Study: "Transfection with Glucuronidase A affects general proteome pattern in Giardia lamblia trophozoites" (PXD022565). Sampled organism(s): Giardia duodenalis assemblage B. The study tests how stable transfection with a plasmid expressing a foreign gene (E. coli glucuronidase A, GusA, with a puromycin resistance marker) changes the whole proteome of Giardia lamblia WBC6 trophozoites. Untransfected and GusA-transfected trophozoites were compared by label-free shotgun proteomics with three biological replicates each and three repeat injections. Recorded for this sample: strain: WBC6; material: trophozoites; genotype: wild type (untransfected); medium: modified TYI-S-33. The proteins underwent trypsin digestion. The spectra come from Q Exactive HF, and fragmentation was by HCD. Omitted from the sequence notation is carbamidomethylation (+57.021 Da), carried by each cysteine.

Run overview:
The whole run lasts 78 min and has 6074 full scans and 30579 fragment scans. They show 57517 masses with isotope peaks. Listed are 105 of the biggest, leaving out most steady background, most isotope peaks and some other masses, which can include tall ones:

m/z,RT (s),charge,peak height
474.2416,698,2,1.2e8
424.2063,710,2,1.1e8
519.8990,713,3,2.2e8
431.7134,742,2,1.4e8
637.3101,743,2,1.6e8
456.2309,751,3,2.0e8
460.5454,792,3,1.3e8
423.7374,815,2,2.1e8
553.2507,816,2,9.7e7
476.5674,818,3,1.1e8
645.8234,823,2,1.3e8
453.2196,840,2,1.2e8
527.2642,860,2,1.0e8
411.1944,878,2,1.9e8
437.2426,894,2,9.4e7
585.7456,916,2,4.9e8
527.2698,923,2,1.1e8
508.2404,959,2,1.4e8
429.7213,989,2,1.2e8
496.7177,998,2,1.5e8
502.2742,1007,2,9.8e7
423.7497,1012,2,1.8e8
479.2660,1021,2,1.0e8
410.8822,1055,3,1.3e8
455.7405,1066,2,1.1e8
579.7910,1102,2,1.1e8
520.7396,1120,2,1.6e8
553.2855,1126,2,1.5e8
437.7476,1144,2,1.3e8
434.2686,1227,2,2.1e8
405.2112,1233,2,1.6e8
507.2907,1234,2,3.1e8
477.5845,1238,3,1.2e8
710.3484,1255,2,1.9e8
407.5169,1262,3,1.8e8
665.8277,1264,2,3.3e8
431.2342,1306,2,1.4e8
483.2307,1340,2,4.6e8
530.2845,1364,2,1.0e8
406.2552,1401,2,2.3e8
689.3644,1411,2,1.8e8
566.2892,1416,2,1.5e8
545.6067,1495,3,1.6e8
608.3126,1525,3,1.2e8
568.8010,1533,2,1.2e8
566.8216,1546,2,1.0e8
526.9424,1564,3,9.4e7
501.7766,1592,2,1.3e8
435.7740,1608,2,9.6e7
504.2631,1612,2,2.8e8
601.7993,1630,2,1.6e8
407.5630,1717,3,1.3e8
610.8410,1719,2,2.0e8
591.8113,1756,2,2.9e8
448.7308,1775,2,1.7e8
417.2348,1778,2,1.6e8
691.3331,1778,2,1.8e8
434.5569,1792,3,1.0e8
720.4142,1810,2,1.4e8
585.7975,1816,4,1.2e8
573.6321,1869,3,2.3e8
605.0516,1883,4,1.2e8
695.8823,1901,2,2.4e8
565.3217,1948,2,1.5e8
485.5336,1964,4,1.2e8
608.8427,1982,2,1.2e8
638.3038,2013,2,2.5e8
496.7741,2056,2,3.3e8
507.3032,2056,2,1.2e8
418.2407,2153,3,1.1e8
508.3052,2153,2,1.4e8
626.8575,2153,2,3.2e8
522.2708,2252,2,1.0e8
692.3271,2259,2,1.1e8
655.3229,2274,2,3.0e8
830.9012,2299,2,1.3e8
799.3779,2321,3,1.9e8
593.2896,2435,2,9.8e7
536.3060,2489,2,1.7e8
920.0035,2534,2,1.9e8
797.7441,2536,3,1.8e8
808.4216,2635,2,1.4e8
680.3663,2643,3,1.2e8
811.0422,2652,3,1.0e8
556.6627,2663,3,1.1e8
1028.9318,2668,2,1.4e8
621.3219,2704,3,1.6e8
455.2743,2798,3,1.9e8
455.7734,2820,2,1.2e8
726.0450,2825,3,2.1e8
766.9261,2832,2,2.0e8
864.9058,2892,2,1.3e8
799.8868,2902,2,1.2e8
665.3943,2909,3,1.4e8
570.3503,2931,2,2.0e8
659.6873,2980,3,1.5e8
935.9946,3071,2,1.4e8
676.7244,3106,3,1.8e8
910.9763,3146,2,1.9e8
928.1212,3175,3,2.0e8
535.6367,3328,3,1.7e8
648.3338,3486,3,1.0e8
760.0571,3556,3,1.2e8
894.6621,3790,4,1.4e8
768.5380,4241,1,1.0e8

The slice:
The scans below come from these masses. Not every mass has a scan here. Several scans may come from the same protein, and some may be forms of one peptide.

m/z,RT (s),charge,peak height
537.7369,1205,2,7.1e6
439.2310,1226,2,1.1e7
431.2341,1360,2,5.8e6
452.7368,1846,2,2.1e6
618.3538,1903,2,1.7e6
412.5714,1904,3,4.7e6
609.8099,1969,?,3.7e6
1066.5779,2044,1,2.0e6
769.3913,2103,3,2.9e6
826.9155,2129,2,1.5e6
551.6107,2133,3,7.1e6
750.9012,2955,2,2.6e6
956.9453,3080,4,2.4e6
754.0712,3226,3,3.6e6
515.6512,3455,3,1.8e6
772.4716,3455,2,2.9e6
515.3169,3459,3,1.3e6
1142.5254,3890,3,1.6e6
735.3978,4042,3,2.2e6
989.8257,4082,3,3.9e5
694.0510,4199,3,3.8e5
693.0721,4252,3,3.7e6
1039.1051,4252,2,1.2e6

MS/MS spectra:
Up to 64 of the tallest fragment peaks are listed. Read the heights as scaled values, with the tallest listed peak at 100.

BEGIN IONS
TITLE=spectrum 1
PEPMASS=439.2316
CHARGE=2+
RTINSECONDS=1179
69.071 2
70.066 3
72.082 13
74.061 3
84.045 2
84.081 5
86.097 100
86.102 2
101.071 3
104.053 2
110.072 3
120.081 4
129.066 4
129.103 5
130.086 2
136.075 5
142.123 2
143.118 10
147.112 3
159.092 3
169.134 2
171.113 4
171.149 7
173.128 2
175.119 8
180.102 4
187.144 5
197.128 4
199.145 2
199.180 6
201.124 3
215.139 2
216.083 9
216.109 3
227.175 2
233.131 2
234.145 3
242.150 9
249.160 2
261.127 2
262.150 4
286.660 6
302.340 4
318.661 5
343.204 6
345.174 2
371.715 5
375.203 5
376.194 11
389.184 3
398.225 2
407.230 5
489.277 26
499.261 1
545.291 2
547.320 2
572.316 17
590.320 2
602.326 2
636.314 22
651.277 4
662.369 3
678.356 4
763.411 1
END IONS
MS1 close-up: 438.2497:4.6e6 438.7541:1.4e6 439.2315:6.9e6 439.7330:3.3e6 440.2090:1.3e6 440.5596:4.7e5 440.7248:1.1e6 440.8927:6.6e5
Likeliest peptide: AGIM[+15.9949]LNSR (99%)
Explained peaks: 86.097: imm(L/I); 101.071: a2; 104.053: imm(M); 129.066: b2; 143.118: int GI-CO; 171.113: int GI; 175.119: y1; 233.131: int IM[+15.9949]-CO; 242.150: b3; 261.127: int IM[+15.9949]; 262.150: y2; 286.660: y5-CH4SO++; 318.661: y5++; 343.204: y6-CH4SO++; 375.203: y6++; 376.194: y3; 389.184: b4; 407.230: parent-CH4SO++; 489.277: y4; 572.316: y5-CH4SO; 636.314: y5

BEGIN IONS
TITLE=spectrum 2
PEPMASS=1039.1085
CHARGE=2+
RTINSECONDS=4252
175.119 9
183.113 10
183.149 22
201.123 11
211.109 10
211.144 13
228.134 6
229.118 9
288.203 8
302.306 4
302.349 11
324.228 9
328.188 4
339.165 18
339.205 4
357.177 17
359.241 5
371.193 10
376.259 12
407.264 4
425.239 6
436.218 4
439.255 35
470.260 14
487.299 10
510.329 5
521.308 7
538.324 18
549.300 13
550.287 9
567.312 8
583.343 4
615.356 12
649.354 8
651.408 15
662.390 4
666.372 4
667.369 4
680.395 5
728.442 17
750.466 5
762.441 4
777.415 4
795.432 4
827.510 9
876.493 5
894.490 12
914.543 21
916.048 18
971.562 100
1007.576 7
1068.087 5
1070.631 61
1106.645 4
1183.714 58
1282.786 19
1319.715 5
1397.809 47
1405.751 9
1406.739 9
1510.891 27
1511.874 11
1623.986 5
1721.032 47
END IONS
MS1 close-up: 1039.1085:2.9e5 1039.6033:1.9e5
Likeliest peptide: EVQPILDVLVGSVLQQALR (99%)
Explained peaks: 175.119: y1; 183.149: int PI-CO; 201.123: a2; 211.109: b2-H2O; 211.144: int PI; 228.134: int VQ; 229.118: b2; 288.203: y2; 324.228: int PIL; 328.188: int LDV; 339.165: b3-H2O; 339.205: int QPI; 357.177: b3; 359.241: y3; 436.218: b4-H2O; 439.255: int PILD; 487.299: y4; 538.324: int PILDV; 549.300: b5-H2O; 550.287: b5-NH3; 567.312: b5; 615.356: y5; 651.408: int PILDVL; 662.390: b6-H2O; 680.395: b6; 728.442: y6; 777.415: b7-H2O; 795.432: b7; 827.510: y7; 894.490: b8; 914.543: y8; 916.048: y17-H2O++; 971.562: y9; 1007.576: b9; 1070.631: y10; 1106.645: b10; 1183.714: y11; 1282.786: y12; 1397.809: y13; 1510.891: y14; 1623.986: y15; 1721.032: y16

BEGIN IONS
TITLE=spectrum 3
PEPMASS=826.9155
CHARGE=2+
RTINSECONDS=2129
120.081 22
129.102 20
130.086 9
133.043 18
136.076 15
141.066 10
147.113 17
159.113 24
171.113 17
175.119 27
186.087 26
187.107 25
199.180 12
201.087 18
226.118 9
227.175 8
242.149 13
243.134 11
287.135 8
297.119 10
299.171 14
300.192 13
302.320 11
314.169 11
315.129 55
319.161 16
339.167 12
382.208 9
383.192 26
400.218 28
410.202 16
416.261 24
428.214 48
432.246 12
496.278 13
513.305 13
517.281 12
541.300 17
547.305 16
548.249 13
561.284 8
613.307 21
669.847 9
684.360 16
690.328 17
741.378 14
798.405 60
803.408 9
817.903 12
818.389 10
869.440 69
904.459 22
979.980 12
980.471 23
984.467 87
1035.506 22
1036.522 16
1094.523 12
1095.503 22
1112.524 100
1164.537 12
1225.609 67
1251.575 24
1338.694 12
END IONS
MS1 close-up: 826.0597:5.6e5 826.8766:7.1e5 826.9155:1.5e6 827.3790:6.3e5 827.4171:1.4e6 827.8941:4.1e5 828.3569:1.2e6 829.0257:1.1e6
Likeliest peptide: GGAELLQDAGGHMGALR (99%)
Explained peaks: 175.119: y1; 186.087: b3; 199.180: int LL-CO; 201.087: int AE; 227.175: int LL; 242.149: int LQ; 243.134: int EL; 287.135: a4; 297.119: b4-H2O; 314.169: int AEL; 315.129: b4; 400.218: a5; 410.202: b5-H2O; 416.261: y4; 428.214: b5; 513.305: a6; 541.300: b6; 547.305: y5; 548.249: y11-NH3++; 613.307: y12++; 669.847: y13++; 684.360: y6; 741.378: y7; 798.405: y8; 817.903: parent-H2O++; 869.440: y9; 984.467: y10; 1094.523: y11-H2O; 1095.503: y11-NH3; 1112.524: y11; 1225.609: y12; 1338.694: y13

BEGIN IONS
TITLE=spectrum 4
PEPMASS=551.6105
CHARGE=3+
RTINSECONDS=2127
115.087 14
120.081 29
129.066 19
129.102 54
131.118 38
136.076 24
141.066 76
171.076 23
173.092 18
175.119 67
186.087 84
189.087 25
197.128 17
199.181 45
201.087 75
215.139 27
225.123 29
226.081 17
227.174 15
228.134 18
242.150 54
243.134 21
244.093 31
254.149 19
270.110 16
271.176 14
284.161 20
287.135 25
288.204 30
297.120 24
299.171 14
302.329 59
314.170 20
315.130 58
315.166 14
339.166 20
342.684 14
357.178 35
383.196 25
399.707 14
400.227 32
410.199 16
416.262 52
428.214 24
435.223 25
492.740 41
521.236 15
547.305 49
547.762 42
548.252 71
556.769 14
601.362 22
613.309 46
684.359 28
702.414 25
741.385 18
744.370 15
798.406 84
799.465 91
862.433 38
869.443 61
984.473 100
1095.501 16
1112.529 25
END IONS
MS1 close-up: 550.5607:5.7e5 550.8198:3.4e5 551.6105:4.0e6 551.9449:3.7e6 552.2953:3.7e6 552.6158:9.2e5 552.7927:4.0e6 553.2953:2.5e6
The same neutral mass as scan 3, in a different charge state and at about the same time. Recurring here: that scan's y5, y6, y7, y8, y9, y10, y11 and y12++.
Likeliest peptide: GGAELLQDAGGHMGALR (99%)
Explained peaks: 129.066: int GA; 173.092: int AE-CO; 175.119: y1; 186.087: b3; 199.181: int LL-CO; 201.087: int AE; 215.139: int EL-CO; 225.123: int EL-H2O; 227.174: int LL; 242.150: int LQ; 243.134: int EL; 244.093: int QD; 271.176: y2-NH3; 287.135: a4; 288.204: y2; 297.120: b4-H2O; 314.170: int AEL; 315.130: b4; 342.684: y6++; 357.178: int LQD; 399.707: y8++; 410.199: b5-H2O; 416.262: y4; 428.214: b5; 435.223: y9++; 492.740: y10++; 547.305: y5; 547.762: y11-H2O++; 548.252: y11-NH3++; 556.769: y11++; 613.309: y12++; 684.359: y6; 741.385: y7; 798.406: y8; 869.443: y9; 984.473: y10; 1095.501: y11-NH3; 1112.529: y11

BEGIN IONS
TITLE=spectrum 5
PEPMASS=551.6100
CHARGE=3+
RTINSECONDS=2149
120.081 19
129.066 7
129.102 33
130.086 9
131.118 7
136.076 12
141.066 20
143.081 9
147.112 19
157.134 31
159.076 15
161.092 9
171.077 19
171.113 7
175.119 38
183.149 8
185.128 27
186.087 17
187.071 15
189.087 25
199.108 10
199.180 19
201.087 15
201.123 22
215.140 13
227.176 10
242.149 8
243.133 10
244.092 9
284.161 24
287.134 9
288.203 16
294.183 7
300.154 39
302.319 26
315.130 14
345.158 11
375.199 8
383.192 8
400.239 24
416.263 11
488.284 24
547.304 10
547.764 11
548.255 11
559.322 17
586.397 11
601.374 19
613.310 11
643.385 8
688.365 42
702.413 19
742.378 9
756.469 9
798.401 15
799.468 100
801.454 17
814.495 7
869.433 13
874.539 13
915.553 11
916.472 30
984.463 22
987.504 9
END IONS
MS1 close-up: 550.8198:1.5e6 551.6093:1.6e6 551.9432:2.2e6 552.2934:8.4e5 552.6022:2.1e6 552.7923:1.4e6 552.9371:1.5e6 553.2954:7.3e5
Same precursor as scan 4 and at about the same time. Shared peaks include that scan's y1, y2, y4, y5, y8, y9, y10 and y12++.
Likeliest peptide: GGAELLQDAGGHMGALR (99%)
Explained peaks: 175.119: y1; 186.087: b3; 287.134: a4; 288.203: y2; 315.130: b4; 416.263: y4; 547.304: y5; 547.764: y11-H2O++; 548.255: y11-NH3++; 613.310: y12++; 798.401: y8; 869.433: y9; 984.463: y10
Probably mixed in: LADIEAALER, charge 2, m/z 550.80; its peaks: 185.128: b2; 300.154: b3; 488.284: y4; 559.322: y5; 688.365: y6; 916.472: y8; 987.504: y9

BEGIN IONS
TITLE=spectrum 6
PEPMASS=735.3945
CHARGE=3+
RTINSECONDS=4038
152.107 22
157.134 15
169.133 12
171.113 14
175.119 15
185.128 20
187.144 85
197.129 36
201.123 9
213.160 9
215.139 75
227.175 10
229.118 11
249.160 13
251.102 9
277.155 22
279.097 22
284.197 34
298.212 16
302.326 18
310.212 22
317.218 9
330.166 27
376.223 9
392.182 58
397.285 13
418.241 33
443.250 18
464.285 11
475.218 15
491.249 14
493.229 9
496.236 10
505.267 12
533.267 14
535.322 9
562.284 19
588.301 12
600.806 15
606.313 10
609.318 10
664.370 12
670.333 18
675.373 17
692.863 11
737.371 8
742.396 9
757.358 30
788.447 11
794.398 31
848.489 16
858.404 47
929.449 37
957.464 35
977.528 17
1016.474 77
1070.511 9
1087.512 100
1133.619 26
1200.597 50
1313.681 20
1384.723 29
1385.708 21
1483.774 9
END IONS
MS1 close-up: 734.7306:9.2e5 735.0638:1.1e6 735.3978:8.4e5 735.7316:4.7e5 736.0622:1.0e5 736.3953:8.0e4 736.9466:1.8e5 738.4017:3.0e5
Likeliest peptide: LTLDYLVALLASATSHDATAR isolated at M+2 (99%)
Explained peaks: 157.134: int AL-CO; 171.113: int VA; 175.119: y1; 185.128: int AL; 187.144: a2; 197.129: b2-H2O; 201.123: int LD-CO; 213.160: int LV; 215.139: b2; 227.175: int LL; 229.118: int LD; 249.160: int YL-CO; 251.102: int DY-CO; 277.155: int YL; 279.097: int DY; 284.197: int LVA; 298.212: int ALL; 310.212: b3-H2O; 330.166: int TLD; 376.223: int YLV; 392.182: int LDY; 418.241: y4; 443.250: b4; 491.249: int DYLV; 493.229: int TLDY; 505.267: int LDYL; 533.267: y5; 588.301: b5-H2O; 600.806: y12++; 606.313: b5; 670.333: y6; 692.863: y14++; 742.396: y15++; 757.358: y7; 858.404: y8; 929.449: y9; 1016.474: y10; 1087.512: y11; 1200.597: y12; 1313.681: y13; 1384.723: y14; 1483.774: y15

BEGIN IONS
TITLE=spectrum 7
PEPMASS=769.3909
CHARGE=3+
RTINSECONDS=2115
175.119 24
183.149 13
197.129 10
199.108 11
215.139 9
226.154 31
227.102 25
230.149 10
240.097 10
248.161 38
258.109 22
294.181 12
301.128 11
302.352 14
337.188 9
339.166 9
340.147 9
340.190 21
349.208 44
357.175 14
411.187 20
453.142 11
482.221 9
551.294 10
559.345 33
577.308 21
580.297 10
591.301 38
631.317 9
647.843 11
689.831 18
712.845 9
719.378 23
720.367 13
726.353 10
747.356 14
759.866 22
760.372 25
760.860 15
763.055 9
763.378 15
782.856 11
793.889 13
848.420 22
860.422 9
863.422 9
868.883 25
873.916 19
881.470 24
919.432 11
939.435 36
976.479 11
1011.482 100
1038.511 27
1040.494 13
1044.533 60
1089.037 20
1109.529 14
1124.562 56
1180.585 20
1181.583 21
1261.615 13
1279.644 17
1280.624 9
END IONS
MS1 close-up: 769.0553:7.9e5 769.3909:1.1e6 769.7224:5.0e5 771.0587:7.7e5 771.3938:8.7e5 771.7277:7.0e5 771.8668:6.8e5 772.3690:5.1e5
Likeliest peptide: KPELINGEYHIYECPITTK isolated at M+1 (99%)
Explained peaks: 197.129: int IT-H2O; 199.108: int PE-CO; 215.139: int IT; 226.154: b2; 227.102: int PE; 230.149: y2-H2O; 248.161: y2; 301.128: int YH; 337.188: b3-H2O; 349.208: y3; 453.142: int YEC; 559.345: y5; 591.301: b10++; 631.317: y10++; 647.843: b11++; 712.845: y11++; 719.378: y6; 720.367: b12-H2O++; 726.353: y18+++; 763.055: parent-H2O+++; 763.378: parent-NH3+++; 793.889: b13++; 848.420: y7; 873.916: b14++; 881.470: b8; 919.432: y15++; 1011.482: y8; 1040.494: y17++; 1044.533: b9; 1089.037: y18++; 1124.562: y9; 1181.583: b10; 1261.615: y10

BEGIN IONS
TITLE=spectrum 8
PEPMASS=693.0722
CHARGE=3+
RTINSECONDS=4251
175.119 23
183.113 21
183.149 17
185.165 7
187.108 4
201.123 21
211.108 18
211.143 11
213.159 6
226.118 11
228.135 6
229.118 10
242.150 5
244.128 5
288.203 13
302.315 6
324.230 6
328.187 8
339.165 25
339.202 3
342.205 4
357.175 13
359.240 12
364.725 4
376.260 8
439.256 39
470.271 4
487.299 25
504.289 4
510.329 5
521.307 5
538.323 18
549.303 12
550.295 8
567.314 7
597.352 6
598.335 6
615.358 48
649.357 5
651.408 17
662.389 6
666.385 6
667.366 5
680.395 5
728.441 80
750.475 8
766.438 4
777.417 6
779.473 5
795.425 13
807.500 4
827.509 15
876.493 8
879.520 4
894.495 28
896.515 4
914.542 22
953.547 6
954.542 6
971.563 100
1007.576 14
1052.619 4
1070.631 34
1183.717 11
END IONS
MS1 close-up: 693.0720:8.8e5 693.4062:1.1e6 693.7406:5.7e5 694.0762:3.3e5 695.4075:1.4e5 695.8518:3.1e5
The same neutral mass as scan 2, at another charge and at about the same time. The peaks in common include scan 2's y4, y5, y6, y7, y8, y9, y10 and y11.
Likeliest peptide: EVQPILDVLVGSVLQQALR (99%)
Explained peaks: 175.119: y1; 183.149: int PI-CO; 185.165: int VL-CO; 187.108: int SV; 201.123: a2; 211.108: b2-H2O; 211.143: int PI; 213.159: int VL; 226.118: int QP; 228.135: int VQ; 229.118: b2; 242.150: int LQ; 244.128: int VGS; 288.203: y2; 324.230: int PIL; 328.187: int LDV; 339.165: b3-H2O; 339.202: int QPI; 342.205: int ILD; 357.175: b3; 359.240: y3; 364.725: y6++; 439.256: int PILD; 470.271: y4-NH3; 487.299: y4; 538.323: int PILDV; 549.303: b5-H2O; 567.314: b5; 598.335: y5-NH3; 615.358: y5; 651.408: int PILDVL; 662.389: b6-H2O; 680.395: b6; 728.441: y6; 777.417: b7-H2O; 795.425: b7; 827.509: y7; 894.495: b8; 914.542: y8; 953.547: y9-H2O; 954.542: y9-NH3; 971.563: y9; 1007.576: b9; 1052.619: y10-H2O; 1070.631: y10; 1183.717: y11

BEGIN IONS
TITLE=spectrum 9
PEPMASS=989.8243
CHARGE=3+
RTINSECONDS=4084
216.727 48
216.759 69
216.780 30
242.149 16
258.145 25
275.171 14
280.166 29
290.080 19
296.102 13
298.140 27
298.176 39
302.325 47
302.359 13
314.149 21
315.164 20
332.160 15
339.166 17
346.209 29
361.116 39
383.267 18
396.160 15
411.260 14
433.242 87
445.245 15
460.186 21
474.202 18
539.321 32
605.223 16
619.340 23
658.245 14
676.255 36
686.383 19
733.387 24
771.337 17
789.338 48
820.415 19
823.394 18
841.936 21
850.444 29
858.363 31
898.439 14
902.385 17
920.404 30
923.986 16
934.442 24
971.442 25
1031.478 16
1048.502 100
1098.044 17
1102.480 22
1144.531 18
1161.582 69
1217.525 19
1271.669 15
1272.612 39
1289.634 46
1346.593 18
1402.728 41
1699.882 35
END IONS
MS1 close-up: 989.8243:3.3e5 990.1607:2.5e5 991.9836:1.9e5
Likeliest peptide: DTVCEALMSIFPSLLQINNSNSVSAQK isolated at M+1 (99%)
Explained peaks: 242.149: int LQ; 258.145: y2-NH3; 275.171: y2; 280.166: int PSL-H2O; 290.080: int CE; 298.140: b3-H2O; 298.176: int PSL; 314.149: int FPS-H2O; 332.160: int FPS; 346.209: y3; 361.116: int CEA; 411.260: int PSLL; 433.242: y4; 445.245: int LMSI; 460.186: int VCEA; 474.202: int CEAL; 539.321: int PSLLQ; 605.223: b5; 619.340: y6; 658.245: b6-H2O; 676.255: b6; 733.387: y7; 771.337: b7-H2O; 789.338: b7; 820.415: y8; 841.936: y16-NH3++; 850.444: y16++; 902.385: b8-H2O; 923.986: y17++; 1031.478: y10-NH3; 1048.502: y10; 1102.480: b10-H2O; 1161.582: y11; 1272.612: y12-NH3; 1289.634: y12; 1346.593: b12-H2O; 1402.728: y13; 1699.882: y16

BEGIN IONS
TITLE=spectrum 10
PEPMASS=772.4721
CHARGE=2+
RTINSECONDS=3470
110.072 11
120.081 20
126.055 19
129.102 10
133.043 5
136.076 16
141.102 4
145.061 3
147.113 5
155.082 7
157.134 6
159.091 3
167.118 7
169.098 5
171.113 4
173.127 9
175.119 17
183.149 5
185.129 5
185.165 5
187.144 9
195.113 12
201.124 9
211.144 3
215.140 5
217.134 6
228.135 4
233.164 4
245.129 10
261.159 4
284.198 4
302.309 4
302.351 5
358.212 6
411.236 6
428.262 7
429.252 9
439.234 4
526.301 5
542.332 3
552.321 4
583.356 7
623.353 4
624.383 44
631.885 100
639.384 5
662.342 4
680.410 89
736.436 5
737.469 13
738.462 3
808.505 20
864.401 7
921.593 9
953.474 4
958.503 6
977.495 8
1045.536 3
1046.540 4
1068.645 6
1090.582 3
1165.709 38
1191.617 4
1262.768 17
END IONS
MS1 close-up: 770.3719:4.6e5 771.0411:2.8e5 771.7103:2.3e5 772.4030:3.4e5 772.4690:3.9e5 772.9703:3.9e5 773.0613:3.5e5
Likeliest peptide: LAPPPFLALPVPGVR (99%)
Explained peaks: 120.081: imm(F); 141.102: int AP-CO; 155.082: int PG; 157.134: a2; 167.118: b2-H2O; 169.098: int AP; 175.119: y1; 183.149: int LP-CO; 185.129: b2; 195.113: int PP; 211.144: int LP; 217.134: int PF-CO; 233.164: int FL-CO; 245.129: int PF; 261.159: int FL; 358.212: int PFL; 411.236: y4-NH3; 428.262: y4; 429.252: int PFLA; 439.234: int PPPF; 526.301: int PPFLA; 542.332: int PFLAL; 552.321: int PPPFL; 583.356: y11++; 623.353: b6; 624.383: y6; 631.885: y12++; 639.384: int PPFLAL; 680.410: y13++; 736.436: b7; 737.469: y7; 808.505: y8; 921.593: y9; 1165.709: y11; 1262.768: y12

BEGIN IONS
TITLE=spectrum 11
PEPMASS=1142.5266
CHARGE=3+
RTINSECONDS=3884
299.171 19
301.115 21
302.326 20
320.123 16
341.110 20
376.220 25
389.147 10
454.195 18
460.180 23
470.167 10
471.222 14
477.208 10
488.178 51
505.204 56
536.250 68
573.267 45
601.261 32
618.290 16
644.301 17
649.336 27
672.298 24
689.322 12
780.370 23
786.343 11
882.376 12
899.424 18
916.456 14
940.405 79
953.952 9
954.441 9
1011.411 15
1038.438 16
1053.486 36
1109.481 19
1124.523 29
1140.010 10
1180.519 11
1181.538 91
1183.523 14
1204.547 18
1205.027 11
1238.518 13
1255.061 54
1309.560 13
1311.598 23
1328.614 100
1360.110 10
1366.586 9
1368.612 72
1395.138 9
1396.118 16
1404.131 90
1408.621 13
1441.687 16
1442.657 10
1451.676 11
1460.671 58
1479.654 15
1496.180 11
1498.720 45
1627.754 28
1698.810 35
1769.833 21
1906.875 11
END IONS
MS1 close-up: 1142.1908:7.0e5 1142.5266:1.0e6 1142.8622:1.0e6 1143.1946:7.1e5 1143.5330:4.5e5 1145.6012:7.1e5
Likeliest peptide: GFDNALANITEEQDHAAEGIFGAICMICGTAK isolated at M+1 (99%)
Explained peaks: 299.171: int NAL; 301.115: int DNA; 320.123: b3; 376.220: y4; 477.208: a5; 488.178: b5-NH3; 505.204: b5; 536.250: y5; 601.261: b6-NH3; 618.290: b6; 649.336: y6; 672.298: b7-NH3; 689.322: b7; 780.370: y7; 786.343: b8-NH3; 899.424: b9-NH3; 916.456: b9; 940.405: y8; 953.952: y18++; 1053.486: y9; 1124.523: y10; 1140.010: y21++; 1181.538: y11; 1204.547: y22++; 1255.061: y23++; 1311.598: y24++; 1328.614: y12; 1360.110: y25-NH3++; 1368.612: y25++; 1395.138: y26-H2O++; 1404.131: y26++; 1441.687: y13; 1451.676: y27-H2O++; 1460.671: y27++; 1496.180: y28++; 1498.720: y14; 1627.754: y15; 1698.810: y16; 1769.833: y17; 1906.875: y18

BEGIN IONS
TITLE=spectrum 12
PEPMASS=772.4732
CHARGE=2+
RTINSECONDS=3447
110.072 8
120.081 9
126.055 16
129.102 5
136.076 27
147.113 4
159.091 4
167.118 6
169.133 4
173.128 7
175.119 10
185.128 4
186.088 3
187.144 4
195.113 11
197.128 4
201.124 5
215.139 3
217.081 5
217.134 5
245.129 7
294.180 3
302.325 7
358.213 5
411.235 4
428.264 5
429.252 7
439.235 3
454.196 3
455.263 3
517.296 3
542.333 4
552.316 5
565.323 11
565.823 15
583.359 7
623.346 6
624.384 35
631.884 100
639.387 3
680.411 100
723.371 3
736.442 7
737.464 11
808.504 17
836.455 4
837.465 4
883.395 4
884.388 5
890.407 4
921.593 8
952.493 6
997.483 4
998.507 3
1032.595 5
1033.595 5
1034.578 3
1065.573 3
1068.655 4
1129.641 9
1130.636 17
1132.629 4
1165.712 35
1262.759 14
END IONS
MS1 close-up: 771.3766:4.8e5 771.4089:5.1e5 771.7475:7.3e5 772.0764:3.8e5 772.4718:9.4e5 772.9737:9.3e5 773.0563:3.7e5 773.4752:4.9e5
The same precursor as scan 10 and at about the same time. Recurring here: scan 10's y7, y8, y9, y11, y11++, y12, y12++ and y13++.
Likeliest peptide: LAPPPFLALPVPGVR (99%)
Explained peaks: 120.081: imm(F); 167.118: b2-H2O; 169.133: int PV-CO; 175.119: y1; 185.128: b2; 195.113: int PP; 197.128: int PV; 217.134: int PF-CO; 245.129: int PF; 294.180: int PVP; 358.213: int PFL; 411.235: y4-NH3; 428.264: y4; 429.252: int PFLA; 439.235: int PPPF; 455.263: int PPFL; 542.333: int PFLAL; 552.316: int PPPFL; 583.359: y11++; 624.384: y6; 631.884: y12++; 639.387: int PPFLAL; 680.411: y13++; 736.442: b7; 737.464: y7; 808.504: y8; 921.593: y9; 1068.655: y10; 1165.712: y11; 1262.759: y12

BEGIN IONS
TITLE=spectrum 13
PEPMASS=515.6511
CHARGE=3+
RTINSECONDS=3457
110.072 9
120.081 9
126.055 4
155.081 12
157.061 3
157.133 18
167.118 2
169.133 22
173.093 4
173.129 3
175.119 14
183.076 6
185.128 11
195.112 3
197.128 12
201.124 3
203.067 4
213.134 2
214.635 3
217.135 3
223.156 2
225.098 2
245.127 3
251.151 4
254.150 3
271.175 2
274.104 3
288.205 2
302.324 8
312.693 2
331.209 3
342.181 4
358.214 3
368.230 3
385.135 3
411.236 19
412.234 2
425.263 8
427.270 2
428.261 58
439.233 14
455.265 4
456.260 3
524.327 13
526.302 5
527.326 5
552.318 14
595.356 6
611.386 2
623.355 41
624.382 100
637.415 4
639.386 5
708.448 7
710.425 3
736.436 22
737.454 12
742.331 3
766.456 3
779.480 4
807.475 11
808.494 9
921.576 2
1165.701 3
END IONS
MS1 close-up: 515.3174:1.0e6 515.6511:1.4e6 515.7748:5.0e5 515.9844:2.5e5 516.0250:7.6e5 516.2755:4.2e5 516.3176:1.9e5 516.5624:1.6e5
Likeliest peptide: LAPPPFLALPVPGVR isolated at M+1 (99%)
Explained peaks: 120.081: imm(F); 155.081: int PG; 157.133: a2; 167.118: b2-H2O; 169.133: int PV-CO; 175.119: y1; 185.128: b2; 195.112: int PP; 197.128: int PV; 214.635: y4++; 217.135: int PF-CO; 245.127: int PF; 254.150: int VPG; 312.693: y6++; 331.209: y3; 342.181: int PPF; 358.214: int PFL; 411.236: y4-NH3; 428.261: y4; 439.233: int PPPF; 455.265: int PPFL; 526.302: int PPFLA; 527.326: y5; 552.318: int PPPFL; 595.356: a6; 623.355: b6; 624.382: y6; 639.386: int PPFLAL; 708.448: a7; 736.436: b7; 737.454: y7; 779.480: a8; 807.475: b8; 808.494: y8; 921.576: y9; 1165.701: y11

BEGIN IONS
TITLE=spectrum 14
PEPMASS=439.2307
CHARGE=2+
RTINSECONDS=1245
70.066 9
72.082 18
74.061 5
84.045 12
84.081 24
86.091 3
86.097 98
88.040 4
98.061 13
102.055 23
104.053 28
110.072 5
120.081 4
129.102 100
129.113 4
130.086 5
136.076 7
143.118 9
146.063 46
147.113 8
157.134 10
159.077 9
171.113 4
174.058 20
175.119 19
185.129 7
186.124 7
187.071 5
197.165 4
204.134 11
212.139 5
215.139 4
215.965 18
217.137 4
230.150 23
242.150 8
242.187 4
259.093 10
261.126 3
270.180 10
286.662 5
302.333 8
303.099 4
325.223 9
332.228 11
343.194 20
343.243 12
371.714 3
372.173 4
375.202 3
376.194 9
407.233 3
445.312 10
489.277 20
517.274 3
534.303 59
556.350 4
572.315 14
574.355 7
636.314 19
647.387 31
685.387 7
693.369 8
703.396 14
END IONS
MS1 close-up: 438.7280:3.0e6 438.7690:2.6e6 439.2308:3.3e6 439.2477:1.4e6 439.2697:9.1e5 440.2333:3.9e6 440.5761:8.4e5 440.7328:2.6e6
The same precursor as scan 1. Shared peaks include that scan's b3, y1, y3, y4, y5 and y6++.
Likeliest peptide: AGIM[+15.9949]LNSR (99%)
Explained peaks: 86.097: imm(L/I); 104.053: imm(M); 129.113: imm(R); 175.119: y1; 242.150: b3; 375.202: y6++; 376.194: y3; 407.233: parent-CH4SO++; 489.277: y4; 572.315: y5-CH4SO; 636.314: y5

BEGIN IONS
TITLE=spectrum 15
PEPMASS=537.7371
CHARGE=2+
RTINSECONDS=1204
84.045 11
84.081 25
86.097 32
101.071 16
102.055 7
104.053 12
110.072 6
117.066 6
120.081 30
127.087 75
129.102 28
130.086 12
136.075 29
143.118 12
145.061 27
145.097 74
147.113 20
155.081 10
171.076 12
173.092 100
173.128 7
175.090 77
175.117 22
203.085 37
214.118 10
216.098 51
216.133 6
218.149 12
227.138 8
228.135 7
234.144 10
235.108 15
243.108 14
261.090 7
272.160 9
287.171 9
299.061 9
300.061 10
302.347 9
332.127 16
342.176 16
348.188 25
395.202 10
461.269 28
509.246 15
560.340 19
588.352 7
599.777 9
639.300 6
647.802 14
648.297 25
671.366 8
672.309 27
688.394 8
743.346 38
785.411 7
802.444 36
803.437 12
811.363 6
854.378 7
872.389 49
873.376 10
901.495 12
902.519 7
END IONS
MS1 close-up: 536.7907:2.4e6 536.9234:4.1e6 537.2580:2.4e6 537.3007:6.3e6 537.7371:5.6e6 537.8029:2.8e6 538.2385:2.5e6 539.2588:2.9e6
Likeliest peptide: AMEAYNYGR (99%)
Explained peaks: 84.045: imm(E-H2O); 102.055: imm(E); 104.053: imm(M); 136.075: imm(Y); 175.090: a2; 175.117: y1; 203.085: b2; 332.127: b3; 395.202: y3; 509.246: y4; 672.309: y5; 743.346: y6; 854.378: y7-H2O; 872.389: y7
Probably mixed in: TAVNQVINSK, charge 2, m/z 537.30; its peaks: 147.113: y1; 173.092: b2; 234.144: y2; 272.160: b3; 348.188: y3; 461.269: y4; 560.340: y5; 688.394: y6; 802.444: y7

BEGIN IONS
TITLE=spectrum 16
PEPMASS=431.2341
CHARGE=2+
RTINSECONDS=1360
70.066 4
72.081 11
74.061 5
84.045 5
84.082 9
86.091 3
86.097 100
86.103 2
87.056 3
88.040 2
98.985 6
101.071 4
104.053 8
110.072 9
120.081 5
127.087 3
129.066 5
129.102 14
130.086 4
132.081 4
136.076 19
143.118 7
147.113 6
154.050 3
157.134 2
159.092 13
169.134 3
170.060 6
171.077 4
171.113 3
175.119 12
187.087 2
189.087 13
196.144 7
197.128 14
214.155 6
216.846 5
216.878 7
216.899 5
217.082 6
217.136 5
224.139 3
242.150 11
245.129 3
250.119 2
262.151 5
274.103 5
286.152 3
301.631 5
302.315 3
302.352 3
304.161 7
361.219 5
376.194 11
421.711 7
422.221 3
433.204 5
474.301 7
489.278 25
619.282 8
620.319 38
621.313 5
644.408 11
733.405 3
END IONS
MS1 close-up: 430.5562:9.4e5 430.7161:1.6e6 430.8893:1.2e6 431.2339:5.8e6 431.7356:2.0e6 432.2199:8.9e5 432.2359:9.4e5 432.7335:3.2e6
Relative to scan 14, the neutral mass is about 15.99 Da lighter. Shared peaks include that scan's b3, y1, y3 and y4. Moved by the same mass: scan 14's y5 to 620.319.
Likeliest peptide: AGIMLNSR (99%)
Explained peaks: 86.097: imm(L/I); 87.056: imm(N); 101.071: a2; 104.053: imm(M); 129.066: b2; 143.118: int GI-CO; 171.113: int GI; 175.119: y1; 214.155: a3; 224.139: b3-H2O; 242.150: b3; 262.151: y2; 376.194: y3; 489.278: y4; 620.319: y5; 733.405: y6

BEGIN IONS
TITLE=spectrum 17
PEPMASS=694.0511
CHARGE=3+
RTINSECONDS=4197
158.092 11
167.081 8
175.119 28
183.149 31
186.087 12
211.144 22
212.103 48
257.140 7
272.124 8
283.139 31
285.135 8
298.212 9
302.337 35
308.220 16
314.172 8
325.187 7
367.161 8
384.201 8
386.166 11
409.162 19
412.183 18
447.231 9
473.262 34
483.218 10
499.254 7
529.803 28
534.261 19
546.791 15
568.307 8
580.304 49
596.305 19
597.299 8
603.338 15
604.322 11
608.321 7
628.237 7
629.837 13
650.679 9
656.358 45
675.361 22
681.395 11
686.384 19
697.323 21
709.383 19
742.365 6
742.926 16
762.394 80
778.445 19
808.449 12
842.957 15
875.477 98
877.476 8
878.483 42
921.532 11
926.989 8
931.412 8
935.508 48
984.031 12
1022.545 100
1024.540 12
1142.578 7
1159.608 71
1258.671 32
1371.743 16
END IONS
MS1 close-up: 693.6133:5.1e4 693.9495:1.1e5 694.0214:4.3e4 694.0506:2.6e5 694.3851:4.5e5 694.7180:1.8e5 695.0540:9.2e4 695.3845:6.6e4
Likeliest peptide: LPNAEALLVHFLSAMNALR (99%)
Explained peaks: 158.092: y1-NH3; 175.119: y1; 183.149: a2; 186.087: int NA; 211.144: b2; 212.103: int PN; 257.140: int HF-CO; 272.124: int AEA; 283.139: int PNA; 285.135: int HF; 298.212: int ALL; 314.172: int EAL; 325.187: b3; 384.201: int VHF; 386.166: int NAEA; 412.183: int PNAE; 483.218: int PNAEA; 529.803: b10++; 568.307: a6; 580.304: y10++; 596.305: b6; 603.338: b11++; 604.322: y5; 629.837: y11++; 656.358: y18+++; 675.361: y6; 681.395: a7; 686.384: y12++; 709.383: b7; 742.926: y13++; 762.394: y7; 778.445: y14++; 842.957: y15++; 875.477: y8; 878.483: y16++; 921.532: b9; 926.989: y17-NH3++; 935.508: y17++; 984.031: y18++; 1022.545: y9; 1142.578: y10-NH3; 1159.608: y10; 1258.671: y11; 1371.743: y12

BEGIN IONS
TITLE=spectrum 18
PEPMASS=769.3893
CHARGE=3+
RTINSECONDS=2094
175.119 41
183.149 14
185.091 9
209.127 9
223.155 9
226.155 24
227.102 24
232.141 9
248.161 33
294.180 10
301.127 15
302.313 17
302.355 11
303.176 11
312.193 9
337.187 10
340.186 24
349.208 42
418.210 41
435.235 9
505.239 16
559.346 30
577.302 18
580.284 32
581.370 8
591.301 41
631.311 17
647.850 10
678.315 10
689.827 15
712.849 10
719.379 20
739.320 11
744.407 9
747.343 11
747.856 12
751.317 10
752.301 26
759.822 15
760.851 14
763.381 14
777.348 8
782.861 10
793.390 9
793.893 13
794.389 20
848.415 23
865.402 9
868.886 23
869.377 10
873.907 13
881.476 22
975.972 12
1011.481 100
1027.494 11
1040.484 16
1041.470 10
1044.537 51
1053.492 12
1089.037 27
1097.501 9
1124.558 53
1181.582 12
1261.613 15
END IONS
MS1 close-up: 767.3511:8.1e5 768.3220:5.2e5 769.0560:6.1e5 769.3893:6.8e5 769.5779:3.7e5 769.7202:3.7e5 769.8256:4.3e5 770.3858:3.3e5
Likeliest peptide: KPELINGEYHIYECPITTK isolated at M+1 (99%)
Explained peaks: 209.127: b2-NH3; 226.155: b2; 227.102: int PE; 248.161: y2; 294.180: int PIT-H2O; 301.127: int YH; 312.193: int PIT; 337.187: b3-H2O; 340.186: int PEL; 349.208: y3; 559.346: y5; 581.370: b5; 591.301: b10++; 631.311: y10++; 647.850: b11++; 712.849: y11++; 719.379: y6; 763.381: parent-NH3+++; 793.893: b13++; 794.389: b13++ isotope; 848.415: y7; 865.402: b14-NH3++; 873.907: b14++; 881.476: b8; 975.972: y16++; 1011.481: y8; 1027.494: b9-NH3; 1044.537: b9; 1089.037: y18++; 1124.558: y9; 1181.582: b10; 1261.613: y10

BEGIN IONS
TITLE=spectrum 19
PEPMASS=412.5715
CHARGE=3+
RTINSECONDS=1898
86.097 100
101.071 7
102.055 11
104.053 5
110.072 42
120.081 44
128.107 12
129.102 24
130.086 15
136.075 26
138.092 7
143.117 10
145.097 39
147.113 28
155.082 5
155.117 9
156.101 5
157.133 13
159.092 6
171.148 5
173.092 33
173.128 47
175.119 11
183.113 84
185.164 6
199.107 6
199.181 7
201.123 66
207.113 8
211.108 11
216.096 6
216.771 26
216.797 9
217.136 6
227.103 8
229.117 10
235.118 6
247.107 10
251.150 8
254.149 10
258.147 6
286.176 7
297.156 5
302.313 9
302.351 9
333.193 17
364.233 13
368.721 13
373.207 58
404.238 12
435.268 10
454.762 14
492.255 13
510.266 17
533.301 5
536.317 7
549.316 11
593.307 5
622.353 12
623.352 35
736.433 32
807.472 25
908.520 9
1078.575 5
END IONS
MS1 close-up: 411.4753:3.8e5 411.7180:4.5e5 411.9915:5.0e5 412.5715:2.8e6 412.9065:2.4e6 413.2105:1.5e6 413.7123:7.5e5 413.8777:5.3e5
Likeliest peptide: EVVTALLHPEK (99%)
Explained peaks: 86.097: imm(L/I); 102.055: a1; 110.072: imm(H); 129.102: y1-H2O; 130.086: y1-NH3; 145.097: int TA-CO; 147.113: y1; 155.082: int TA-H2O; 173.092: int TA; 199.107: int PE-CO; 201.123: a2; 211.108: b2-H2O; 227.103: int PE; 229.117: b2; 235.118: int HP; 251.150: int LH; 258.147: y2-H2O; 286.176: int TAL; 364.233: int LLH; 368.721: y6++; 373.207: y3; 404.238: y7++; 435.268: int ALLH; 454.762: y8++; 492.255: y4-H2O; 510.266: y4; 623.352: y5; 736.433: y6; 807.472: y7; 908.520: y8

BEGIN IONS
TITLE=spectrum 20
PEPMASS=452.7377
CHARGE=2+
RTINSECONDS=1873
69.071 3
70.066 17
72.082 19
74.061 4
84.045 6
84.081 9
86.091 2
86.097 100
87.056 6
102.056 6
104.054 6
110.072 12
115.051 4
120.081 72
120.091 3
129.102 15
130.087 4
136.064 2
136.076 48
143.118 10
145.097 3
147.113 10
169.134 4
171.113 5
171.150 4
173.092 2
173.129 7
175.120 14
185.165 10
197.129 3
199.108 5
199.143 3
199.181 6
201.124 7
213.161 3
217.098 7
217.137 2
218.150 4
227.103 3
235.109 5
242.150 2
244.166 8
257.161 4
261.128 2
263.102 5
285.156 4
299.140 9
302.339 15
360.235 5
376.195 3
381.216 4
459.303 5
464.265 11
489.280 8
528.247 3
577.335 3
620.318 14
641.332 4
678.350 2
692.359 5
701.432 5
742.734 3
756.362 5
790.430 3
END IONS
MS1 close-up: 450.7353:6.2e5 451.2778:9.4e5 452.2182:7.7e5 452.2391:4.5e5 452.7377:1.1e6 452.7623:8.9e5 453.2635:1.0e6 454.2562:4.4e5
Against scan 16, the neutral mass is about 43.01 Da heavier. The peaks in common include scan 16's y1, y3, y4 and y5. Shifted by that mass: that scan's b3 to 285.156.
Likeliest peptide: [+43.0058]-AGIMLNSR (50%); else another sequence or form (50%)
Explained peaks: 86.097: imm(L/I); 87.056: a1; 104.054: imm(M); 115.051: b1; 175.120: y1; 257.161: a3; 285.156: b3; 376.195: y3; 489.280: y4; 620.318: y5; 790.430: y7

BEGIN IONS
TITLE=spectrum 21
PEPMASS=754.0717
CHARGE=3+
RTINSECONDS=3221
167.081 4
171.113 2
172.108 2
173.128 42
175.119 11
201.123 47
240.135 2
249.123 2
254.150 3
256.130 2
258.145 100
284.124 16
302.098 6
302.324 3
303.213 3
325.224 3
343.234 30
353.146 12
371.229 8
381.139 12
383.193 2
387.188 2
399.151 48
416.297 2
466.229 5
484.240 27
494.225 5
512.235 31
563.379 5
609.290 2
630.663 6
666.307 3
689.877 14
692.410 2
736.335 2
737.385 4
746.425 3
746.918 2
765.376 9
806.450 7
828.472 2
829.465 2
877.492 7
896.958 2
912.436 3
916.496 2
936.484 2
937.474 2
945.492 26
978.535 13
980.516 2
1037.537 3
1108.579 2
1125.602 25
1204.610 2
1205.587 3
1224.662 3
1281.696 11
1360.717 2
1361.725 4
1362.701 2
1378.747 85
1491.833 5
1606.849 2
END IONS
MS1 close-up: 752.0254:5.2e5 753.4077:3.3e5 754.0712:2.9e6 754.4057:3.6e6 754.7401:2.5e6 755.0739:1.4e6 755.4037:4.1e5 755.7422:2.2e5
Likeliest peptide: SLGIPGEDLPGVFTANEFLKR (99%)
Explained peaks: 171.113: int LG; 173.128: a2; 175.119: y1; 201.123: b2; 240.135: b3-H2O; 249.123: int FT; 254.150: int PGV; 258.145: b3; 284.124: int PGE; 302.098: int GED; 303.213: y2; 343.234: a4; 371.229: b4; 383.193: int DLPG; 399.151: int PGED; 416.297: y3; 512.235: int PGEDL; 609.290: int PGEDLP; 689.877: y12++; 692.410: y5; 746.425: y13++; 806.450: y6; 877.492: y7; 896.958: y16++; 936.484: y17-H2O++; 945.492: y17++; 978.535: y8; 1108.579: y9-NH3; 1125.602: y9; 1224.662: y10; 1281.696: y11; 1361.725: y12-NH3; 1378.747: y12; 1491.833: y13; 1606.849: y14

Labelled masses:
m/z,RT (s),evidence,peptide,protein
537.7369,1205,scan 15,AMEAYNYGR,-
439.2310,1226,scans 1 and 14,AGIM[+15.9949]LNSR,-
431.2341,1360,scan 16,AGIMLNSR,-
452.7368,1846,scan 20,[+43.0058]-AGIMLNSR (uncertain),-
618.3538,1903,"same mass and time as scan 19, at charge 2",EVVTALLHPEK,-
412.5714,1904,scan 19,EVVTALLHPEK,-
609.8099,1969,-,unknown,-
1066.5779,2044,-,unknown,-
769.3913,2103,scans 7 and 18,KPELINGEYHIYECPITTK isolated at M+1,-
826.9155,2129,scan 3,GGAELLQDAGGHMGALR,-
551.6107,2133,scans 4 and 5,GGAELLQDAGGHMGALR,-
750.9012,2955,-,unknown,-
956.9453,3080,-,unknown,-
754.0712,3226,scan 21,SLGIPGEDLPGVFTANEFLKR,-
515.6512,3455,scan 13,LAPPPFLALPVPGVR isolated at M+1,-
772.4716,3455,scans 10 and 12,LAPPPFLALPVPGVR,-
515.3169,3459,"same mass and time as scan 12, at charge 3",LAPPPFLALPVPGVR,-
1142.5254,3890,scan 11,GFDNALANITEEQDHAAEGIFGAICMICGTAK isolated at M+1,-
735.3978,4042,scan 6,LTLDYLVALLASATSHDATAR isolated at M+2,-
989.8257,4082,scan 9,DTVCEALMSIFPSLLQINNSNSVSAQK isolated at M+1,-
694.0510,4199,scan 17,LPNAEALLVHFLSAMNALR,-
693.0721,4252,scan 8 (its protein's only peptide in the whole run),EVQPILDVLVGSVLQQALR,Radial spoke protein 3 (A0A132NZK6) (rests on one peptide)
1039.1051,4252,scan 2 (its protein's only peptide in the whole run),EVQPILDVLVGSVLQQALR,Radial spoke protein 3 (A0A132NZK6) (rests on one peptide)